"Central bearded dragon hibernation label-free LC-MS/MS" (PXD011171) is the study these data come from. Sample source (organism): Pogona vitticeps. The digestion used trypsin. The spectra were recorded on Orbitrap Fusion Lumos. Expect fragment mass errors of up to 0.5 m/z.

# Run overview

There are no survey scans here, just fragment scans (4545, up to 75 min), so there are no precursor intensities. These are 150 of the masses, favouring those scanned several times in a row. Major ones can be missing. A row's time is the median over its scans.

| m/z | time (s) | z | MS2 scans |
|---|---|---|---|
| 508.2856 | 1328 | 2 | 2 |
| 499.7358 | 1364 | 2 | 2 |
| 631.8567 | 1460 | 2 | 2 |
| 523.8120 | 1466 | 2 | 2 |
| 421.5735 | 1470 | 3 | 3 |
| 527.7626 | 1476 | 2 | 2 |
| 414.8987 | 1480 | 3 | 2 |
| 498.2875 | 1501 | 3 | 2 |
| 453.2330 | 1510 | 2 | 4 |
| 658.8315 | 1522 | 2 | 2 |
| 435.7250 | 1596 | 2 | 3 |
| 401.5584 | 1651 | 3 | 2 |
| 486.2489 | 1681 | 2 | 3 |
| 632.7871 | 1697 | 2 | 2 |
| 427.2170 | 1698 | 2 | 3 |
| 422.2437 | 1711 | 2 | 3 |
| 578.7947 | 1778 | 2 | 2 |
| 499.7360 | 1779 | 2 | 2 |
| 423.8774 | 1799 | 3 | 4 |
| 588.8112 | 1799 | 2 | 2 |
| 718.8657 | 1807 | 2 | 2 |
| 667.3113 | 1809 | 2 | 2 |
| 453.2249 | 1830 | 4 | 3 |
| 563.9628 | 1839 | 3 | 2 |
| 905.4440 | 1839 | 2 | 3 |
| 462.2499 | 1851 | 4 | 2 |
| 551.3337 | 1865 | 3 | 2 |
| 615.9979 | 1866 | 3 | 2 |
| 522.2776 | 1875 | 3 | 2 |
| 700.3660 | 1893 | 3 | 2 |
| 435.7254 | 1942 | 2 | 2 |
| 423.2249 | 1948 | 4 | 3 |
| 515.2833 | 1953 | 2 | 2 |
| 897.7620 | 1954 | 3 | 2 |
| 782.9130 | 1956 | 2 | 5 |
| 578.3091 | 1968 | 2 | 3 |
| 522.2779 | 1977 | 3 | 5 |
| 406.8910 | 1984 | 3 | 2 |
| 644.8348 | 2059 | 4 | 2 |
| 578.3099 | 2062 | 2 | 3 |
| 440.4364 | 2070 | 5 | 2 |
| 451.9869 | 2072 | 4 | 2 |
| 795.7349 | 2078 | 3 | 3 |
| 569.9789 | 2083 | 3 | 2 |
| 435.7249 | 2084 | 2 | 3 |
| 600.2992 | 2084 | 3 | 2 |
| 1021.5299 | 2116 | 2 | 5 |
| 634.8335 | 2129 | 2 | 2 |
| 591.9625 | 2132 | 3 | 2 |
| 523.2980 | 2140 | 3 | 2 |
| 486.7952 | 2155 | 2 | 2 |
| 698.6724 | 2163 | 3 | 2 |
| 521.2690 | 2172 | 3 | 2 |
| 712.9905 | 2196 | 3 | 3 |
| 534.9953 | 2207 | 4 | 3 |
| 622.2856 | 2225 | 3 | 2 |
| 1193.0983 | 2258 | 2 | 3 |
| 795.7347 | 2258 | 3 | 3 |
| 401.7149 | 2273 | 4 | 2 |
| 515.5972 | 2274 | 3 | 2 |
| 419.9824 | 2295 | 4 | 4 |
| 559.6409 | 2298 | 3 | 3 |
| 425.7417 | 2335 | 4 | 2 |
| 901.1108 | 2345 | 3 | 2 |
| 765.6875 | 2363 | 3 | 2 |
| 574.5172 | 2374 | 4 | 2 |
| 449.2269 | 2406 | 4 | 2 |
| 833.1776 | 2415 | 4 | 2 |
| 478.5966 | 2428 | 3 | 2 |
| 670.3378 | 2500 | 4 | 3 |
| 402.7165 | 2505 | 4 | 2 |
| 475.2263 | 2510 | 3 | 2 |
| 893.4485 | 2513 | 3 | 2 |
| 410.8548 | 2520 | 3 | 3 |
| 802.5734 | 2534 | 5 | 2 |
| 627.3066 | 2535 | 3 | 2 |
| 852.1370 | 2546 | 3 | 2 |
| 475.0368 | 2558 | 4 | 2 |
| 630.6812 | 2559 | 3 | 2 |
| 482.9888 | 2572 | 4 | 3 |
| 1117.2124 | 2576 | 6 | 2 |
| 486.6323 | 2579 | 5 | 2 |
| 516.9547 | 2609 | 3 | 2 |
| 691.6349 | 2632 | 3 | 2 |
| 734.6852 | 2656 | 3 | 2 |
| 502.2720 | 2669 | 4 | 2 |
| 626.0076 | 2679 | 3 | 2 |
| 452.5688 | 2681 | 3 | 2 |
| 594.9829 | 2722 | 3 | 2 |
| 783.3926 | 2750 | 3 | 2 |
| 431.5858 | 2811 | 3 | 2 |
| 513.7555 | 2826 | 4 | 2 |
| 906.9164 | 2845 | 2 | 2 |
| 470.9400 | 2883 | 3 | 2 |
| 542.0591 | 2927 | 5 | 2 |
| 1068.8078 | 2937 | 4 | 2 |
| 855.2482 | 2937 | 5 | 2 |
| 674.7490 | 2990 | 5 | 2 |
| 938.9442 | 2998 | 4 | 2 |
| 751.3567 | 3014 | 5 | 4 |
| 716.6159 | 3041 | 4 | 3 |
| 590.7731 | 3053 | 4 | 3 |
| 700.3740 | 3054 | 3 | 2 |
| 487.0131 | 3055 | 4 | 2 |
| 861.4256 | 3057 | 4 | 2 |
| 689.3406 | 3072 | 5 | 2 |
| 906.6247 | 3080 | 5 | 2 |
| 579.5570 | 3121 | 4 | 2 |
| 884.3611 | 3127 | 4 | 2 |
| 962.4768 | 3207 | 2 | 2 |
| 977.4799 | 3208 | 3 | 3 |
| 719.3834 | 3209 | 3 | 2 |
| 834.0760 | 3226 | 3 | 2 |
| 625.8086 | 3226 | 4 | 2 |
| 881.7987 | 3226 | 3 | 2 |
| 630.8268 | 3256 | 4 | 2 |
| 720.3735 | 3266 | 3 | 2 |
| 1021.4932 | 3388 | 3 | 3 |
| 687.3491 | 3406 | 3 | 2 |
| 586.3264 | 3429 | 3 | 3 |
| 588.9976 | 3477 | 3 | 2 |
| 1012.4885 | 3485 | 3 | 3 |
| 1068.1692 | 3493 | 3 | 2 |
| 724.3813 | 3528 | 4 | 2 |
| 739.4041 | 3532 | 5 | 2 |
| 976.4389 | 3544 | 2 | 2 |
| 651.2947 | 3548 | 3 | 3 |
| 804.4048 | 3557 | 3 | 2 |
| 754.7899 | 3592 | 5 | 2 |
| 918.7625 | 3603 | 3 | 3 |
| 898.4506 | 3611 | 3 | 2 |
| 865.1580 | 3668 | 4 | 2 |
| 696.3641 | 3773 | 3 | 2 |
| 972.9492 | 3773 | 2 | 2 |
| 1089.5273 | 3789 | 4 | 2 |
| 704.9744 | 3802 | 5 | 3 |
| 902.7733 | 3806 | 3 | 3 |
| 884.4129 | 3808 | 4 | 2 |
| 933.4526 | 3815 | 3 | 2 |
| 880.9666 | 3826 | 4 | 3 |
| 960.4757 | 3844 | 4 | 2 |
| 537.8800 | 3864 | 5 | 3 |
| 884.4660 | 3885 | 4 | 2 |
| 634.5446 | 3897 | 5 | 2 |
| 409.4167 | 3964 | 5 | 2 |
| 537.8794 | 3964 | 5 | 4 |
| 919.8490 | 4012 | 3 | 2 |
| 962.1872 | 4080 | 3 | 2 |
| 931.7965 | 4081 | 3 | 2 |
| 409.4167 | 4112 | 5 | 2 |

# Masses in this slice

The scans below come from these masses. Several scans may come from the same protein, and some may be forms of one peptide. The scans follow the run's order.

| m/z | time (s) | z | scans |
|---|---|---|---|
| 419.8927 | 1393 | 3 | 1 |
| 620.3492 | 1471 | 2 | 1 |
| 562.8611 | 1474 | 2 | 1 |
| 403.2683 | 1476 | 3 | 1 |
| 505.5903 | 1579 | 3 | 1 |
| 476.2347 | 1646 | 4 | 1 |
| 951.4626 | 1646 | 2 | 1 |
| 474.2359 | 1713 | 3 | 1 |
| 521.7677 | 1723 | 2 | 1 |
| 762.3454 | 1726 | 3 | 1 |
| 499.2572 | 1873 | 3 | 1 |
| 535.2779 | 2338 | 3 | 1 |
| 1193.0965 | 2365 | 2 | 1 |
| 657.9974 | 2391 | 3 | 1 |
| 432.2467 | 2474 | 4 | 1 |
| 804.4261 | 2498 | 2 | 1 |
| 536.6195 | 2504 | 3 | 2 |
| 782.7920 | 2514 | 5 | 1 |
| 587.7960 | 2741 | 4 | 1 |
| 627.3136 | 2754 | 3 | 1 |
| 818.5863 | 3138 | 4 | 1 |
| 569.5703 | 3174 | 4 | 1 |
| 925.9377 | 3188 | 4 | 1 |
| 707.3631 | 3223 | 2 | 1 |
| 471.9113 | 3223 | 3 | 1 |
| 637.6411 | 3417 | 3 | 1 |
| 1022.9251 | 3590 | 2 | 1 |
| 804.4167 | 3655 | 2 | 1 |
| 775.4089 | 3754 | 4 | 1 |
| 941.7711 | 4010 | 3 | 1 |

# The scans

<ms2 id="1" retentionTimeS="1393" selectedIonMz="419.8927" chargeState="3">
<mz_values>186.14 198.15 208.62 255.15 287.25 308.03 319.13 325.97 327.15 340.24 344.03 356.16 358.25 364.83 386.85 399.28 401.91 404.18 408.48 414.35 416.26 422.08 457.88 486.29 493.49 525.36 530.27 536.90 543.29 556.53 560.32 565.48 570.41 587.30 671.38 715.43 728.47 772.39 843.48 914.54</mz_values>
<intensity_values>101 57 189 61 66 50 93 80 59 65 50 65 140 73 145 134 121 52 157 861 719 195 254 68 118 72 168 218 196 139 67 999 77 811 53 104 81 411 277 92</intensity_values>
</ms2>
Putative peptide: KGSAAAGKGNPGSR
Match confidence: 99%
Peak annotations:
186.14,b2
255.15,b3-H2O
319.13,y3
358.25,y7^2 or y12^3
364.83,b9^2
386.85,y8^2
399.28,y4-NH3
416.26,y4
422.08,b10^2 or y9^2
457.88,y10^2
486.29,b6
493.49,y11^2
525.36,b7-H2O
530.27,y5
536.90,y12^2
543.29,b7
556.53,y13-H2O^2
565.48,y13^2
587.30,y6
671.38,b8
715.43,y7
728.47,b9
772.39,y8
843.48,y9
914.54,y10

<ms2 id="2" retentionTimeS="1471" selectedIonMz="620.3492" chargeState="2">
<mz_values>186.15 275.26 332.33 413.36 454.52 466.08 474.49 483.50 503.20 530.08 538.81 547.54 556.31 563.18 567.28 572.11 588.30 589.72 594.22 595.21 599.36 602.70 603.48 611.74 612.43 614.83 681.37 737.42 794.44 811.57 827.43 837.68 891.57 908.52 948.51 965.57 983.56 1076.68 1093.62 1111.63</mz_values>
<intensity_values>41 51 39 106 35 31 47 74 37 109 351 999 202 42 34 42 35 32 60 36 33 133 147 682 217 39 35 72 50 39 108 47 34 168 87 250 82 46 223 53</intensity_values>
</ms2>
Putative peptide: KQRPINGNGKQ
Match confidence: 99%
Peak annotations:
275.26,y2
332.33,y3
413.36,b3
503.20,y5
547.54,b10^2
556.31,y10^2
599.36,y6-H2O
611.74,precursor-H2O^2
737.42,b6
794.44,b7
827.43,y8
891.57,b8-NH3
908.52,b8
948.51,b9-NH3
965.57,b9
983.56,y9
1076.68,b10-NH3
1093.62,b10
1111.63,y10

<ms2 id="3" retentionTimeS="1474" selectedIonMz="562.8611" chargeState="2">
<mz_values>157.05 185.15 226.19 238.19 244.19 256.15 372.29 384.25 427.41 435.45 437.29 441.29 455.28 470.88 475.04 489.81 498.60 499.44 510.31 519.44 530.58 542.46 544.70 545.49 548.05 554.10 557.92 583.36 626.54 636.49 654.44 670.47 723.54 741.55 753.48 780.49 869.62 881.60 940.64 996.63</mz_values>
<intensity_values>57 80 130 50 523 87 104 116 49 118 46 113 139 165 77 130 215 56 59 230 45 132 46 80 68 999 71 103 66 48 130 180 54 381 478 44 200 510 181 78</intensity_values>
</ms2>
Putative peptide: SPAKAKAVKPK
Match confidence: 99%
Peak annotations:
157.05,a2
185.15,b2
226.19,y2-H2O
238.19,b3-H2O
244.19,y2
256.15,b3
372.29,y3
384.25,b4
435.45,y8^2
437.29,b5-H2O
441.29,b9^2
455.28,b5
470.88,y9^2
489.81,b10^2
519.44,y10^2
542.46,y5
554.10,precursor-H2O^2
583.36,b6
636.49,b7-H2O
654.44,b7
670.47,y6
723.54,y7-H2O
741.55,y7
753.48,b8
869.62,y8
881.60,b9
940.64,y9

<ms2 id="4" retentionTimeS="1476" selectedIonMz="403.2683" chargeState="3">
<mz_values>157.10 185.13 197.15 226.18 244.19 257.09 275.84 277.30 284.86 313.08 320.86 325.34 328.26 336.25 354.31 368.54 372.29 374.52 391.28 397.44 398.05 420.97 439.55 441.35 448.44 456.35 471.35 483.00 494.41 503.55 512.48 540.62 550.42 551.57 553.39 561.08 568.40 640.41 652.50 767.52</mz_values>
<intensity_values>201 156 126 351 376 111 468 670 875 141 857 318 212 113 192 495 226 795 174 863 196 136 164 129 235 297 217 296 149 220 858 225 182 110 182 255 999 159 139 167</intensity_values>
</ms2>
Putative peptide: SPKKAKPVKPK
Match confidence: 99%
Peak annotations:
157.10,a2 or b3^2
185.13,b2
226.18,y2-H2O
244.19,y2
284.86,y5^2
313.08,b3
320.86,b6^2
354.31,y3-H2O
372.29,y3
374.52,y10^3
397.44,precursor-H2O^3
441.35,b4
448.44,y8^2
471.35,y4
483.00,b9^2
512.48,y9^2
561.08,y10^2
568.40,y5
640.41,b6
767.52,y7

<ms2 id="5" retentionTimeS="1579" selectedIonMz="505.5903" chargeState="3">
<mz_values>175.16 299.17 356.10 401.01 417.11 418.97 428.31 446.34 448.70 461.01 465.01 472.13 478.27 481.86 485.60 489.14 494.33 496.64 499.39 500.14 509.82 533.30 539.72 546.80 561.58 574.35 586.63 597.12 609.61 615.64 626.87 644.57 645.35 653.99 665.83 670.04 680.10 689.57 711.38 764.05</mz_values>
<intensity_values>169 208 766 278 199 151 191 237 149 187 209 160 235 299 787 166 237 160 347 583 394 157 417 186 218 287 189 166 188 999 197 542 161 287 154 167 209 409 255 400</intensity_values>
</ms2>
Putative peptide: HANNPGNVHKAAER
Match confidence: 99%
Peak annotations:
175.16,y1
428.31,y4-H2O
446.34,y4
539.72,y10^2
574.35,y5
597.12,y11^2
653.99,y12^2
689.57,y13^2
711.38,y6

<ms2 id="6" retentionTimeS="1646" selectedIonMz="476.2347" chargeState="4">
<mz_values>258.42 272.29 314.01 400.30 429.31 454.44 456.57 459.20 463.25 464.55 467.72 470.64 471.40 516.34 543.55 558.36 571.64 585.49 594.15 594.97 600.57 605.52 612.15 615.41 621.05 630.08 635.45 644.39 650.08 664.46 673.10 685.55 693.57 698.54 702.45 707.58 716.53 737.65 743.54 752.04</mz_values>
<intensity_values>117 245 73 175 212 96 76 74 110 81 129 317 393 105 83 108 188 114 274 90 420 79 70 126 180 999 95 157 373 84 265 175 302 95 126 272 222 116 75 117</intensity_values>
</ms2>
Putative peptide: SRGQSQAEREGTGSAQPR
Match confidence: 99%
Peak annotations:
272.29,y2
400.30,y3
429.31,b4
471.40,y4
516.34,b5
558.36,y5
594.15,b11^2 or y11^2
615.41,y6
630.08,y12^2
635.45,b12-H2O^2
644.39,b6 or b12^2
673.10,b13^2
707.58,b14-H2O^2
716.53,y7 or b14^2
737.65,y14^2
752.04,b15^2

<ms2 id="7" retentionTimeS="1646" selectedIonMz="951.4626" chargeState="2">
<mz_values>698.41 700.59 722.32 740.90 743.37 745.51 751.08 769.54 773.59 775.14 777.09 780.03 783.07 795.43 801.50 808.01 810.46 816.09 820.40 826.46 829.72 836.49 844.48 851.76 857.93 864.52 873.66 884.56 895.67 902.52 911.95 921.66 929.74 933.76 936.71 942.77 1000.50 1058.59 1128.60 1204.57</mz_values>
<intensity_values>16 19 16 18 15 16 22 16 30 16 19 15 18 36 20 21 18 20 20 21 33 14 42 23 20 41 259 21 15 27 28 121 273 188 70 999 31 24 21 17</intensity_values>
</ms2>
Putative peptide: SRGQSQAEREGTGSAQPR
Match confidence: 90%
Peak annotations:
773.59,y8
801.50,y15^2
826.46,b8-H2O
844.48,b8
884.56,y9-H2O
902.52,y9
942.77,precursor-H2O^2
1000.50,b9
1058.59,y10

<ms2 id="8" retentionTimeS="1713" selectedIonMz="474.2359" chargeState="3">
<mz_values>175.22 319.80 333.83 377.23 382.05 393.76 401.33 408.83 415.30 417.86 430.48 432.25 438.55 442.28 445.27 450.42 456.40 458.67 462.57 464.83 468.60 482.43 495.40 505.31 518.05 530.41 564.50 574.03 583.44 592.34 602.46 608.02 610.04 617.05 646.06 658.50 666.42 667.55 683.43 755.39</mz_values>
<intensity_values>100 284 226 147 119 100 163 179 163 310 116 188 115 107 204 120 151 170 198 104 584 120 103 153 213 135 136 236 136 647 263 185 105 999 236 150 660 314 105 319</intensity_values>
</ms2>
Putative peptide: STSRPHYSQTTR
Match confidence: 99%
Peak annotations:
175.22,y1
333.83,b6^2
377.23,y3
415.30,b7^2 or b4-NH3
432.25,b4
458.67,b8^2
468.60,precursor-H2O^3
495.40,y8^2
505.31,y4
564.50,b10-H2O^2 or y9-H2O^2
592.34,y5
617.05,y10^2
666.42,b6
755.39,y6

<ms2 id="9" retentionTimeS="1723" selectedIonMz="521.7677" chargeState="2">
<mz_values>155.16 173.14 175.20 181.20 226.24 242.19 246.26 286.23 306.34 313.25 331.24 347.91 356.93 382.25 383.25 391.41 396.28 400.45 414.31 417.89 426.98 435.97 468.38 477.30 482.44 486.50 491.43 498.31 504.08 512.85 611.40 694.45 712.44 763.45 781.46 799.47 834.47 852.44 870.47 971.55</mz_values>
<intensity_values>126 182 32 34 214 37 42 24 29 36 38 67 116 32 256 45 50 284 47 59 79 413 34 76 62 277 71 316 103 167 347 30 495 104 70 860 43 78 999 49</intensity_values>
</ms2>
Putative peptide: unknown

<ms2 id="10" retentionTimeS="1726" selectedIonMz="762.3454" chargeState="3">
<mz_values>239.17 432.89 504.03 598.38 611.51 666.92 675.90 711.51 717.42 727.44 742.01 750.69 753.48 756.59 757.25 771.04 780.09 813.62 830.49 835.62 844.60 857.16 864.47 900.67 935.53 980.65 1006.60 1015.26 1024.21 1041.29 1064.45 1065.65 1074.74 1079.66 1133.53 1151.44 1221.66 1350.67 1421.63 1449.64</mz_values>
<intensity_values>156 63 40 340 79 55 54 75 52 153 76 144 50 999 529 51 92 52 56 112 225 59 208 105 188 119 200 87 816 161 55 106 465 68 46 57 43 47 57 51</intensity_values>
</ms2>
Putative peptide: HTSC[Carbamidomethyl]SSTSSESKAAHEPSAAPR
Match confidence: 99%
Peak annotations:
239.17,b2
432.89,y8^2
504.03,y10^2
598.38,y6
611.51,y12^2
711.51,b14^2
727.44,y7
756.59,precursor-H2O^3
771.04,b15-H2O^2
780.09,b15^2
813.62,y16^2
830.49,b8-H2O
835.62,b16-H2O^2
844.60,b16^2
857.16,y17^2
864.47,y8
900.67,y18^2
935.53,y9
980.65,y19^2
1006.60,y10
1015.26,y20-H2O^2
1024.21,y20^2
1064.45,b10
1065.65,y21-H2O^2
1074.74,y21^2
1133.53,b11-H2O
1151.44,b11
1221.66,y12
1421.63,b14

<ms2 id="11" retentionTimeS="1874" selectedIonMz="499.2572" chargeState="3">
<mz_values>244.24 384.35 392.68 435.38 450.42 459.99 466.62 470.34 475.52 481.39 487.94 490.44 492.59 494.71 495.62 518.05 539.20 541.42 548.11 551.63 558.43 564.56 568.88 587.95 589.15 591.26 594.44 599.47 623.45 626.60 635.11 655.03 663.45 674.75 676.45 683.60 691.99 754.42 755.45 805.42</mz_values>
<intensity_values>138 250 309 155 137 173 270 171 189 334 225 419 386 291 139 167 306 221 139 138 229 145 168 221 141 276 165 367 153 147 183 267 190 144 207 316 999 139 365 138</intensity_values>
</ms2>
Putative peptide: LGQYNKEEMQKK
Match confidence: 90%
Peak annotations:
518.05,y8^2
599.47,y9^2
663.45,y5 or y10^2
691.99,y11^2

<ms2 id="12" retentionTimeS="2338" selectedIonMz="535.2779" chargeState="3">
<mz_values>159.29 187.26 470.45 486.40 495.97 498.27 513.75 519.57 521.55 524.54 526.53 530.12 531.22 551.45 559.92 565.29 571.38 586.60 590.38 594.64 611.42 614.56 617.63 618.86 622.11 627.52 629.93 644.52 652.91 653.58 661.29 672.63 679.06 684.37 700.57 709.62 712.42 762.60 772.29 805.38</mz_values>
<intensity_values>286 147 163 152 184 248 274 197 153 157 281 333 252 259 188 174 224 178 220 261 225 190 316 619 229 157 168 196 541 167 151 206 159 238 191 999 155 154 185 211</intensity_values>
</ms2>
Putative peptide: SVLADQGKSFTASHR
Match confidence: 99%
Peak annotations:
187.26,b2
470.45,y4
486.40,b5
495.97,y9^2
559.92,y10^2
571.38,y5
614.56,b6
617.63,y11^2
652.91,y12^2
709.62,y13^2
805.38,y7

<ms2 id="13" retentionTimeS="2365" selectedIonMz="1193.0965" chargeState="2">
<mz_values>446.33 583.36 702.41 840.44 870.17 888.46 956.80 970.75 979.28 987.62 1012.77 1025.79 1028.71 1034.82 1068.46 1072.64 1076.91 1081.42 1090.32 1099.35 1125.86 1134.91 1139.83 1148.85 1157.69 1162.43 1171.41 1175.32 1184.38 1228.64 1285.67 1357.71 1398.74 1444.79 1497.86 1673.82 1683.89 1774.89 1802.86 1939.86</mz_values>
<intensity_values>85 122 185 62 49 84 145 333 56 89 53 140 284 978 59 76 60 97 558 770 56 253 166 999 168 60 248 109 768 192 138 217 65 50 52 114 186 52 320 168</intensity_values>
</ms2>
Putative peptide: no peptide assigned

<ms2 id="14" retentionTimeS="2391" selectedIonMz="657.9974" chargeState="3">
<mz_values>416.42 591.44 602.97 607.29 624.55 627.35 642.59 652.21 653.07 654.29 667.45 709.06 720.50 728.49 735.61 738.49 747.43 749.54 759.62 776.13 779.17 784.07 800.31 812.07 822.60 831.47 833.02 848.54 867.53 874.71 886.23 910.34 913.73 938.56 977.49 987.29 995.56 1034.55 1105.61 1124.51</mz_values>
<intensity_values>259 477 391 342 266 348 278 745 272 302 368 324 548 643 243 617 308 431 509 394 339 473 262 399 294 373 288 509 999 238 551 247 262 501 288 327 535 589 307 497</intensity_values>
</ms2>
Putative peptide: IRSFYAEAGEQESTKGAK
Match confidence: 99%
Peak annotations:
591.44,y6
652.21,precursor-H2O^3
667.45,b5
720.50,y7
738.49,b6
848.54,y8
867.53,b7
913.73,b17^2
938.56,b8
977.49,y9
995.56,b9
1034.55,y10
1105.61,y11

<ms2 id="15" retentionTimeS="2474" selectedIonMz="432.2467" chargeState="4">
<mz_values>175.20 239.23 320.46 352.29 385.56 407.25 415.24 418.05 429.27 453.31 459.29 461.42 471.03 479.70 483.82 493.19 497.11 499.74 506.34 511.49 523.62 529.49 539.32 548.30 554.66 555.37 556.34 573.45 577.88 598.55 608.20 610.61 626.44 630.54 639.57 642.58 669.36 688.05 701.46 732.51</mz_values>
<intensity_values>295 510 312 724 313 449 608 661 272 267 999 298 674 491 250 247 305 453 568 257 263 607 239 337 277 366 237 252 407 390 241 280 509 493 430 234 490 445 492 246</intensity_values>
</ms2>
Putative peptide: THLPGYVEKAGQLKGK
Match confidence: 99%
Peak annotations:
239.23,b2
320.46,y9^3
352.29,b3
415.24,y8^2
459.29,y13^3
479.70,y9^2
506.34,b5
529.49,y10^2
573.45,y5
630.54,y6
639.57,y12^2
669.36,b6
688.05,y13^2
701.46,y7

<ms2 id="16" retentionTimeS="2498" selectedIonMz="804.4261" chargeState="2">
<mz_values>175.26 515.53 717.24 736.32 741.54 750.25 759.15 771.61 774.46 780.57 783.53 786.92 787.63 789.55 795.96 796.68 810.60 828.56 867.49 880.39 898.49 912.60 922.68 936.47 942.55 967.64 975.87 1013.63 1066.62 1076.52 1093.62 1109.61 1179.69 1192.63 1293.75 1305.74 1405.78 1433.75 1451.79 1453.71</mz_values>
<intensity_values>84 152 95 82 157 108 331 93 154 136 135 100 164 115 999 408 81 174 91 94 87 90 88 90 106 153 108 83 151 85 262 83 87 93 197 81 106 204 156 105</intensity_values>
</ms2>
Putative peptide: HC[Carbamidomethyl]NLVRSPEVLGAR
Match confidence: 99%
Peak annotations:
175.26,y1
515.53,y5
736.32,y13^2
741.54,y7
780.57,b6
810.60,y8-H2O
828.56,y8
867.49,b7
967.64,y9-NH3
1066.62,y10-NH3
1076.52,b9-NH3
1093.62,b9
1179.69,y11-NH3
1192.63,b10
1293.75,y12-NH3
1305.74,b11
1405.78,a13
1433.75,b13

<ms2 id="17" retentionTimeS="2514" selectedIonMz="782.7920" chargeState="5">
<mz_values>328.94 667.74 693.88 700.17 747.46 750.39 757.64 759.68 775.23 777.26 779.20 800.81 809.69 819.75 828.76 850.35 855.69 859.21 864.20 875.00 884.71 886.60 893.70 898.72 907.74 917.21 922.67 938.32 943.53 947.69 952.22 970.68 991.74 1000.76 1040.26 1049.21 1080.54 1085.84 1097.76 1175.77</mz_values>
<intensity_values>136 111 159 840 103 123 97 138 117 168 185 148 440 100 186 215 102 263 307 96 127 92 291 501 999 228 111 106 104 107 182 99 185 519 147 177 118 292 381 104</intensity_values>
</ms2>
Putative peptide: unidentified

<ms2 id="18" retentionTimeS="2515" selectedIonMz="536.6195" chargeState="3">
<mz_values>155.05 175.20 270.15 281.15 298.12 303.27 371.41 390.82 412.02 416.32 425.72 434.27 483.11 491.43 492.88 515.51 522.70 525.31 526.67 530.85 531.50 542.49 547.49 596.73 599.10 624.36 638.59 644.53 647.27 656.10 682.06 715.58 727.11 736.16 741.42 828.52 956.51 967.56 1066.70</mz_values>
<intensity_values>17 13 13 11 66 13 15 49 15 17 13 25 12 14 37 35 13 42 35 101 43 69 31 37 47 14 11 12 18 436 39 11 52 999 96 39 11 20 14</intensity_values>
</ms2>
Same neutral mass as scan 16, in a different charge state and at about the same time. Shared peaks include scan 16's y5, y7, y8 and y13^2.
Putative peptide: HC[Carbamidomethyl]NLVRSPEVLGAR
Match confidence: 99%
Peak annotations:
298.12,b2
390.82,b6^2
434.27,b7^2
492.88,y9^2
515.51,y5
525.31,b4
530.85,precursor-H2O^3
542.49,y10^2
547.49,b9^2
596.73,b10^2
599.10,y11^2
624.36,b5
656.10,y12^2
682.06,b12^2
727.11,y13-H2O^2
736.16,y13^2
741.42,y7
828.52,y8
967.56,y9-NH3

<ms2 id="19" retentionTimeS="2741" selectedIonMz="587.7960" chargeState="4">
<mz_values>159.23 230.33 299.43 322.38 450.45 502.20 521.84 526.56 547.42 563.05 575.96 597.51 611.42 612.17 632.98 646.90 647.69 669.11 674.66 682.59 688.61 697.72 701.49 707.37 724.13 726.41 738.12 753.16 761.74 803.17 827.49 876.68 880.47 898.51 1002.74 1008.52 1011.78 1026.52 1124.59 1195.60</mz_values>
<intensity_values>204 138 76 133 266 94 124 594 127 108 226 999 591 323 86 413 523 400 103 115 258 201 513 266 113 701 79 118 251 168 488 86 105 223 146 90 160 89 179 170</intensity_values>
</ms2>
Putative peptide: SAAPPGADKKAEAGAGAATEFQFR
Match confidence: 90%
Peak annotations:
159.23,b2
230.33,b3
322.38,y2
450.45,y3
597.51,y4
669.11,y13-H2O^2 or y20-H2O^3
707.37,y21^3
761.74,b18^2
803.17,b19-H2O^2
827.49,y6
876.68,b20^2
880.47,y7-H2O
898.51,y7
1002.74,y20-H2O^2
1008.52,y9-H2O
1011.78,y20^2
1026.52,y9

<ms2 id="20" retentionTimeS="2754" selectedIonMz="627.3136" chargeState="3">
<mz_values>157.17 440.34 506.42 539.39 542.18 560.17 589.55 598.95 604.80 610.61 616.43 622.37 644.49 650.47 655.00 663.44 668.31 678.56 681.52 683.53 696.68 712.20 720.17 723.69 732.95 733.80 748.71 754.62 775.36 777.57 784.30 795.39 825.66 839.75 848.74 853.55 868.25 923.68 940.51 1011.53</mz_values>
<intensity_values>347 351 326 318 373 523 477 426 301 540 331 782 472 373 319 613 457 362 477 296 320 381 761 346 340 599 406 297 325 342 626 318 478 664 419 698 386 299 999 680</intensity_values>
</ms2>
Putative peptide: ALQELENAASGDAAVHQR
Match confidence: 99%
Peak annotations:
157.17,a2 or y1-H2O
440.34,y3
506.42,y10^2
539.39,y4
542.18,y11^2
598.95,y12^2
610.61,y5
663.44,y13^2 or y6-H2O
681.52,y6
720.17,y14^2
784.30,y15^2
848.74,y16^2
853.55,y8
923.68,b9-NH3 or y9-NH3
940.51,y9 or b9
1011.53,y10

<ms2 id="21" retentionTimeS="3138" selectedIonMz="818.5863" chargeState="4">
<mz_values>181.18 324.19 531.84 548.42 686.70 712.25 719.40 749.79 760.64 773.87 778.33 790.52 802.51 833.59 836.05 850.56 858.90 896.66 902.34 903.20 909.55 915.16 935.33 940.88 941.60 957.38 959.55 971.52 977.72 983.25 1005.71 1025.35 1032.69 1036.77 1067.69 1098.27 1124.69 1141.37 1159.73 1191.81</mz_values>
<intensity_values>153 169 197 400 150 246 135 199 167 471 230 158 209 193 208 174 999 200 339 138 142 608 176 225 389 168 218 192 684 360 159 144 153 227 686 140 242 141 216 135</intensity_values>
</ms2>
Putative peptide: YC[Carbamidomethyl]QDEEEALGC[Carbamidomethyl]NHNNMEDWGRDPYIR
Match confidence: 99%
Peak annotations:
324.19,b2
531.84,y8^2
548.42,y4
712.25,y17^3
719.40,y11^2
749.79,y18^3
802.51,y6-NH3
833.59,y13^2
902.34,y14^2 or y22^3
940.88,y23^3
983.25,b16^2
1025.35,b8
1036.77,y25^3
1067.69,y17^2
1159.73,y19^2

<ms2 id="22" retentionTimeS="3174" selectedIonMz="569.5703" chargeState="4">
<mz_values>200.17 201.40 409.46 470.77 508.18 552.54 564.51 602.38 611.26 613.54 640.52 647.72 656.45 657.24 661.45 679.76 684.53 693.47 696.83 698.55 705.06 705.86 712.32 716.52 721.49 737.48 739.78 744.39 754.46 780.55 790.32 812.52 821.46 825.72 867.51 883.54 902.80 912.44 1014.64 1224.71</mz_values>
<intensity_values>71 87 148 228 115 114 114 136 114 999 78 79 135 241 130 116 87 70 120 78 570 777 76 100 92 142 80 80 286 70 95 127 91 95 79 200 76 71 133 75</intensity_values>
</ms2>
Putative peptide: NIAEPTAGIPSPLMGQLKKGPR
Match confidence: 99%
Peak annotations:
200.17,a2
564.51,y10^2
656.45,y12^2
696.83,b14^2
698.55,y6
705.06,y13^2
716.52,b15-H2O^2
721.49,y21^3
737.48,b8-NH3
754.46,b8
780.55,b16-H2O^2
790.32,y15^2
825.72,y16^2
867.51,b9
883.54,y8
1014.64,y9
1224.71,y11

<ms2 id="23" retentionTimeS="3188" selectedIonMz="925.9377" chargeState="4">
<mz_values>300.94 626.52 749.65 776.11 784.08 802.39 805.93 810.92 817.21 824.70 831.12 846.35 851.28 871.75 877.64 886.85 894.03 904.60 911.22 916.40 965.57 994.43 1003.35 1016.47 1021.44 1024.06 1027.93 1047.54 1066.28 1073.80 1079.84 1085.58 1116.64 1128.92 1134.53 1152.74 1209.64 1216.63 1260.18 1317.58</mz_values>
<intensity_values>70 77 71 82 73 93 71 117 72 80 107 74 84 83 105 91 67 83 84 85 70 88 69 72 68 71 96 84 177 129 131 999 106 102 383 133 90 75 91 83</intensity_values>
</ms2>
Putative peptide: GGDAFGDTSFLNSKAGEGEQEATEETGSSSKPGLLAR
Match confidence: 90%
Peak annotations:
300.94,b4
626.52,y6
802.39,y16^2
916.40,y27^3
994.43,y29^3
1024.06,y20^2
1027.93,y30^3
1066.28,y31^3
1134.53,y33^3
1152.74,y23^2 or b35^3
1216.63,y24^2
1260.18,y25^2
1317.58,y26^2

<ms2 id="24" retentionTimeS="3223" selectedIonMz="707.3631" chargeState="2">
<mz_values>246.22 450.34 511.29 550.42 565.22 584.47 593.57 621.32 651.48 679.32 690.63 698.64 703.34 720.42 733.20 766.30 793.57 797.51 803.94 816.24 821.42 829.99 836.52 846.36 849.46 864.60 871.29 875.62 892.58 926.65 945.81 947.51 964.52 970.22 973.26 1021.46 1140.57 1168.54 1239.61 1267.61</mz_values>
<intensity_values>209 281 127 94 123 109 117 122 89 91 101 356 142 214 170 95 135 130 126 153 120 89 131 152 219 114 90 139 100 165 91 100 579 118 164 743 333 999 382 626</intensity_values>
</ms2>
Putative peptide: RFSMVVEDGFVK
Match confidence: 99%
Peak annotations:
246.22,y2
450.34,y4
511.29,b9^2
565.22,y5
621.32,b5
698.64,precursor-H2O^2
703.34,b6-NH3
720.42,b6
793.57,y7
821.42,a7
849.46,b7
892.58,y8
947.51,b8-NH3
964.52,b8
1021.46,b9
1140.57,a10
1168.54,b10
1239.61,a11 or y11-H2O
1267.61,b11

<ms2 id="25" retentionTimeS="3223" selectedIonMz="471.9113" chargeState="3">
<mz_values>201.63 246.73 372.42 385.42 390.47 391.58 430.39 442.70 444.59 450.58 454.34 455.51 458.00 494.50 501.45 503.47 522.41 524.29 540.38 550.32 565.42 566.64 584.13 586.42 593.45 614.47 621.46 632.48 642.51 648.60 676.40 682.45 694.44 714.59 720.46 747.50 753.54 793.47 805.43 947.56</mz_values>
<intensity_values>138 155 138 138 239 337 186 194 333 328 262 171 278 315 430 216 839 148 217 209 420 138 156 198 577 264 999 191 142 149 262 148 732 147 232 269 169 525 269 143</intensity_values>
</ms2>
Same neutral mass as scan 24, in a different charge state and at about the same time. The peaks in common include scan 24's b5, b6, y4, y5 and y7.
Putative peptide: RFSMVVEDGFVK
Match confidence: 99%
Peak annotations:
450.58,y4
522.41,b4
565.42,y5
593.45,a5
621.46,b5
676.40,y6-H2O
694.44,y6
720.46,b6
793.47,y7
947.56,b8-NH3

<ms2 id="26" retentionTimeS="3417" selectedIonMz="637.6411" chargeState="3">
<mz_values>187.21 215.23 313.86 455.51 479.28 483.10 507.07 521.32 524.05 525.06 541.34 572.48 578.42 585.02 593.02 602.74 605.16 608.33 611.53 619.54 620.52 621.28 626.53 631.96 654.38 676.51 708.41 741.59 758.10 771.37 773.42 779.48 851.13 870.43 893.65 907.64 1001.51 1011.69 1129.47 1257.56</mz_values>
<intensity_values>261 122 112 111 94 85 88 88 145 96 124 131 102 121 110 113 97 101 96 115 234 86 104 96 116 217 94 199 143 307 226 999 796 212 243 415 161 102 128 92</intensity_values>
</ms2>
Putative peptide: NSKNPIQQMVYESMNK
Match confidence: 99%
Peak annotations:
479.28,y4
521.32,b9^2
541.34,b5
608.33,y5
620.52,y10-H2O^2
631.96,precursor-H2O^3
654.38,b6
771.37,y6
870.43,y7
1001.51,y8
1129.47,y9
1257.56,y10

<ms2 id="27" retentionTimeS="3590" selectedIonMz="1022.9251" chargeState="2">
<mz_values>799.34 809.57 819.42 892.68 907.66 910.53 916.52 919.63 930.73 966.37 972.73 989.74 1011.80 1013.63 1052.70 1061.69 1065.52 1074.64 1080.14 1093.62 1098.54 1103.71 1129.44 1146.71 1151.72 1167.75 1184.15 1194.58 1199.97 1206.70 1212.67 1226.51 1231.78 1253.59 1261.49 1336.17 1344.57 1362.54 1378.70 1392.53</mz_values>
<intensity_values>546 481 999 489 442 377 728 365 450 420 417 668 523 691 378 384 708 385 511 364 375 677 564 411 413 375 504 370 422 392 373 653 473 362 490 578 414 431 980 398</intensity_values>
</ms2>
Putative peptide: SGPDPDHLPPPNYDDMFM
Match confidence: 60%
Peak annotations:
819.42,b8
916.52,b9
1129.44,y9
1226.51,y10

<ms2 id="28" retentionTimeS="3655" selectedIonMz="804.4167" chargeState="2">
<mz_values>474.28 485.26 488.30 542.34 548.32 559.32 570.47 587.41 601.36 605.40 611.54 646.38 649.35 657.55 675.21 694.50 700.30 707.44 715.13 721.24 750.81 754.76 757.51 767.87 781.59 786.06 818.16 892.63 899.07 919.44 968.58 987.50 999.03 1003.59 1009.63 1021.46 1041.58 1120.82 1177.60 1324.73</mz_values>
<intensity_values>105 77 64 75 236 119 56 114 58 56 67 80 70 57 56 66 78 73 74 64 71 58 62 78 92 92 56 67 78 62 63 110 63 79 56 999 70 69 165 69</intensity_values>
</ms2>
Putative peptide: GILFGVPGAFTPGC[Carbamidomethyl]SK
Match confidence: 90%
Peak annotations:
488.30,b5
548.32,y5
559.32,a6
587.41,b6
649.35,y6
1003.59,y10-H2O
1021.46,y10
1177.60,y12
1324.73,y13

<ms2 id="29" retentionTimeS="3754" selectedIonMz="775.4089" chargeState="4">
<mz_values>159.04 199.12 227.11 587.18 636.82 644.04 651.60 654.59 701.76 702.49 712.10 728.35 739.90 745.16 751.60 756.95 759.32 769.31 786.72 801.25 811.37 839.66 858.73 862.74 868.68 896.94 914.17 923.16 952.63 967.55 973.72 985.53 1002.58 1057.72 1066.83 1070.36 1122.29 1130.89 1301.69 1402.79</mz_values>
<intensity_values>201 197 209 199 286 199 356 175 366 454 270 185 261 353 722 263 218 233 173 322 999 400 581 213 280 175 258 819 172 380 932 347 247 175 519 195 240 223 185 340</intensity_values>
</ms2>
Putative peptide: LLLADQGQQWTEDVVTGEIWQKGDLKK
Match confidence: 99%
Peak annotations:
159.04,W immonium
199.12,a2
227.11,b2
651.60,y11^2
654.59,b6
701.76,y12^2
751.60,y13^2
801.25,y14^2
839.66,b8
858.73,y15^2 or y22^3
896.94,y23^3
914.17,y16-H2O^2
923.16,y16^2
967.55,b9
973.72,y17^2
1002.58,y8
1057.72,y18-H2O^2
1066.83,y18^2
1130.89,y19^2
1301.69,y11
1402.79,y12

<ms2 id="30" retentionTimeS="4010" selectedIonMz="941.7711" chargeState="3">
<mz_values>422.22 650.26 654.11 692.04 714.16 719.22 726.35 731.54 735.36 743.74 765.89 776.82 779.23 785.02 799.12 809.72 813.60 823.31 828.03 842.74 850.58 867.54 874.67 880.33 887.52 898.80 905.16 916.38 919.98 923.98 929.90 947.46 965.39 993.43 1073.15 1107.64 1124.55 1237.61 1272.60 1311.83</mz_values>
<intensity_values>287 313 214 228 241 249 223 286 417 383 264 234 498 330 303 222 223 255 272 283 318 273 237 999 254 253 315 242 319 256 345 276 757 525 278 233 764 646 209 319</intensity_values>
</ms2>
Putative peptide: MC[Carbamidomethyl]SSHQSFPPIGTGVLMLTELDSRC[Carbamidomethyl]
Match confidence: 90%
Peak annotations:
422.22,y3
650.26,y5
714.16,b6-NH3
735.36,b14-H2O^2
776.82,y14^2
779.23,y6
785.02,b15-H2O^2
850.58,b16^2
880.33,y7
916.38,b17^2
929.90,y17^2
947.46,b8-H2O
965.39,b8
993.43,y8
1124.55,y9
1237.61,y10
1272.60,b11

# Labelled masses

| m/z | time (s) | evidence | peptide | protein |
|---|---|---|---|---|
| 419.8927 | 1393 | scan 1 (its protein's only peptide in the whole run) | KGSAAAGKGNPGSR | TTC9 (rests on one peptide) |
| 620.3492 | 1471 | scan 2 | KQRPINGNGKQ | GSTP1 |
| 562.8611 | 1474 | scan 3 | SPAKAKAVKPK | H1-4 |
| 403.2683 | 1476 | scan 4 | SPKKAKPVKPK | H1-4 |
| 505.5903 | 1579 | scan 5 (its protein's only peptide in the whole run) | HANNPGNVHKAAER | CNR1 (rests on one peptide) |
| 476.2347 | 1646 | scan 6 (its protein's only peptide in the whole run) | SRGQSQAEREGTGSAQPR | PITPNM1 (rests on one peptide) |
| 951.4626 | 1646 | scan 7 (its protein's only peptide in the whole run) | SRGQSQAEREGTGSAQPR | PITPNM1 (rests on one peptide) |
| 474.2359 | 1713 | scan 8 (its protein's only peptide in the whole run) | STSRPHYSQTTR | GRIP1 (rests on one peptide) |
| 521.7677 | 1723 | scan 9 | unlabelled | - |
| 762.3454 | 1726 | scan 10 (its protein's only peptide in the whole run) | HTSC[Carbamidomethyl]SSTSSESKAAHEPSAAPR | STIM2 (rests on one peptide) |
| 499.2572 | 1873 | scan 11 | LGQYNKEEMQKK | TBCB |
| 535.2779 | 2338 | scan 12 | SVLADQGKSFTASHR | BCLAF1 |
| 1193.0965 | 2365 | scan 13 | unlabelled | - |
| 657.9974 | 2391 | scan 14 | IRSFYAEAGEQESTKGAK | BCLAF1 |
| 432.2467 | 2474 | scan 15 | THLPGYVEKAGQLKGK | PRDX5 |
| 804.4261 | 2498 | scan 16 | HC[Carbamidomethyl]NLVRSPEVLGAR | Glutamate receptor (A0A6J0V3G7) |
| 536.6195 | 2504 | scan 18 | HC[Carbamidomethyl]NLVRSPEVLGAR | Glutamate receptor (A0A6J0V3G7) |
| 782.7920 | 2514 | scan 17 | unlabelled | - |
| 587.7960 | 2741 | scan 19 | SAAPPGADKKAEAGAGAATEFQFR | RPS10 |
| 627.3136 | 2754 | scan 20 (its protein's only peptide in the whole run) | ALQELENAASGDAAVHQR | RPRD1A (rests on one peptide) |
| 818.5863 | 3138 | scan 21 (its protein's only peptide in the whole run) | YC[Carbamidomethyl]QDEEEALGC[Carbamidomethyl]NHNNMEDWGRDPYIR | CACNB1 (rests on one peptide) |
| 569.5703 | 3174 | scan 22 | NIAEPTAGIPSPLMGQLKKGPR | TP53BP1 |
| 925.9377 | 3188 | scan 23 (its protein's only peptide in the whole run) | GGDAFGDTSFLNSKAGEGEQEATEETGSSSKPGLLAR | CDC42EP4 (rests on one peptide) |
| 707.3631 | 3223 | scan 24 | RFSMVVEDGFVK | PRDX5 |
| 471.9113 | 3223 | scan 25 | RFSMVVEDGFVK | PRDX5 |
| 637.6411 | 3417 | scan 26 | NSKNPIQQMVYESMNK | Glutamate receptor (A0A6J0V3G7) |
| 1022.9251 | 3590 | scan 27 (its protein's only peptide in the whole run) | SGPDPDHLPPPNYDDMFM (uncertain) | PSMF1, if the peptide is right (rests on one peptide) |
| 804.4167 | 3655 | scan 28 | GILFGVPGAFTPGC[Carbamidomethyl]SK | PRDX5 |
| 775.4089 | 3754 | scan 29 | LLLADQGQQWTEDVVTGEIWQKGDLKK | GSTP1 |
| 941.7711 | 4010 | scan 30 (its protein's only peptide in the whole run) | MC[Carbamidomethyl]SSHQSFPPIGTGVLMLTELDSRC[Carbamidomethyl] | Transporter (A0ABM5GEB2) (rests on one peptide) |

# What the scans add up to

- Scans 2 and 29: 2 peptides of Glutathione S-transferase (GSTP1, A0A6J0TKK6). These scans cover residues 21-47 and 201-211 of its 211 residues.
- Scans 3 and 4: 2 peptides of Histone H1.4 (H1-4, A0A6J0T843). These scans cover residues 168-178 and 183-193 of its 215 residues.
- Scans 12 and 14: 2 peptides of Bcl-2-associated transcription factor 1 isoform X1 (BCLAF1, A0A6J0SJ55). These scans cover residues 316-333 and 414-428 of its 917 residues.
- Scans 15, 24, 25 and 28: 3 peptides of Peroxiredoxin-5 (PRDX5, A0A6J0UH51). These scans cover residues 78-109 and 172-183 of its 206 residues.
- Scans 16, 18 and 26: 2 peptides of Glutamate receptor (LOC110088229, A0A6J0V3G7). These scans cover residues 296-311 and 349-362 of its 484 residues.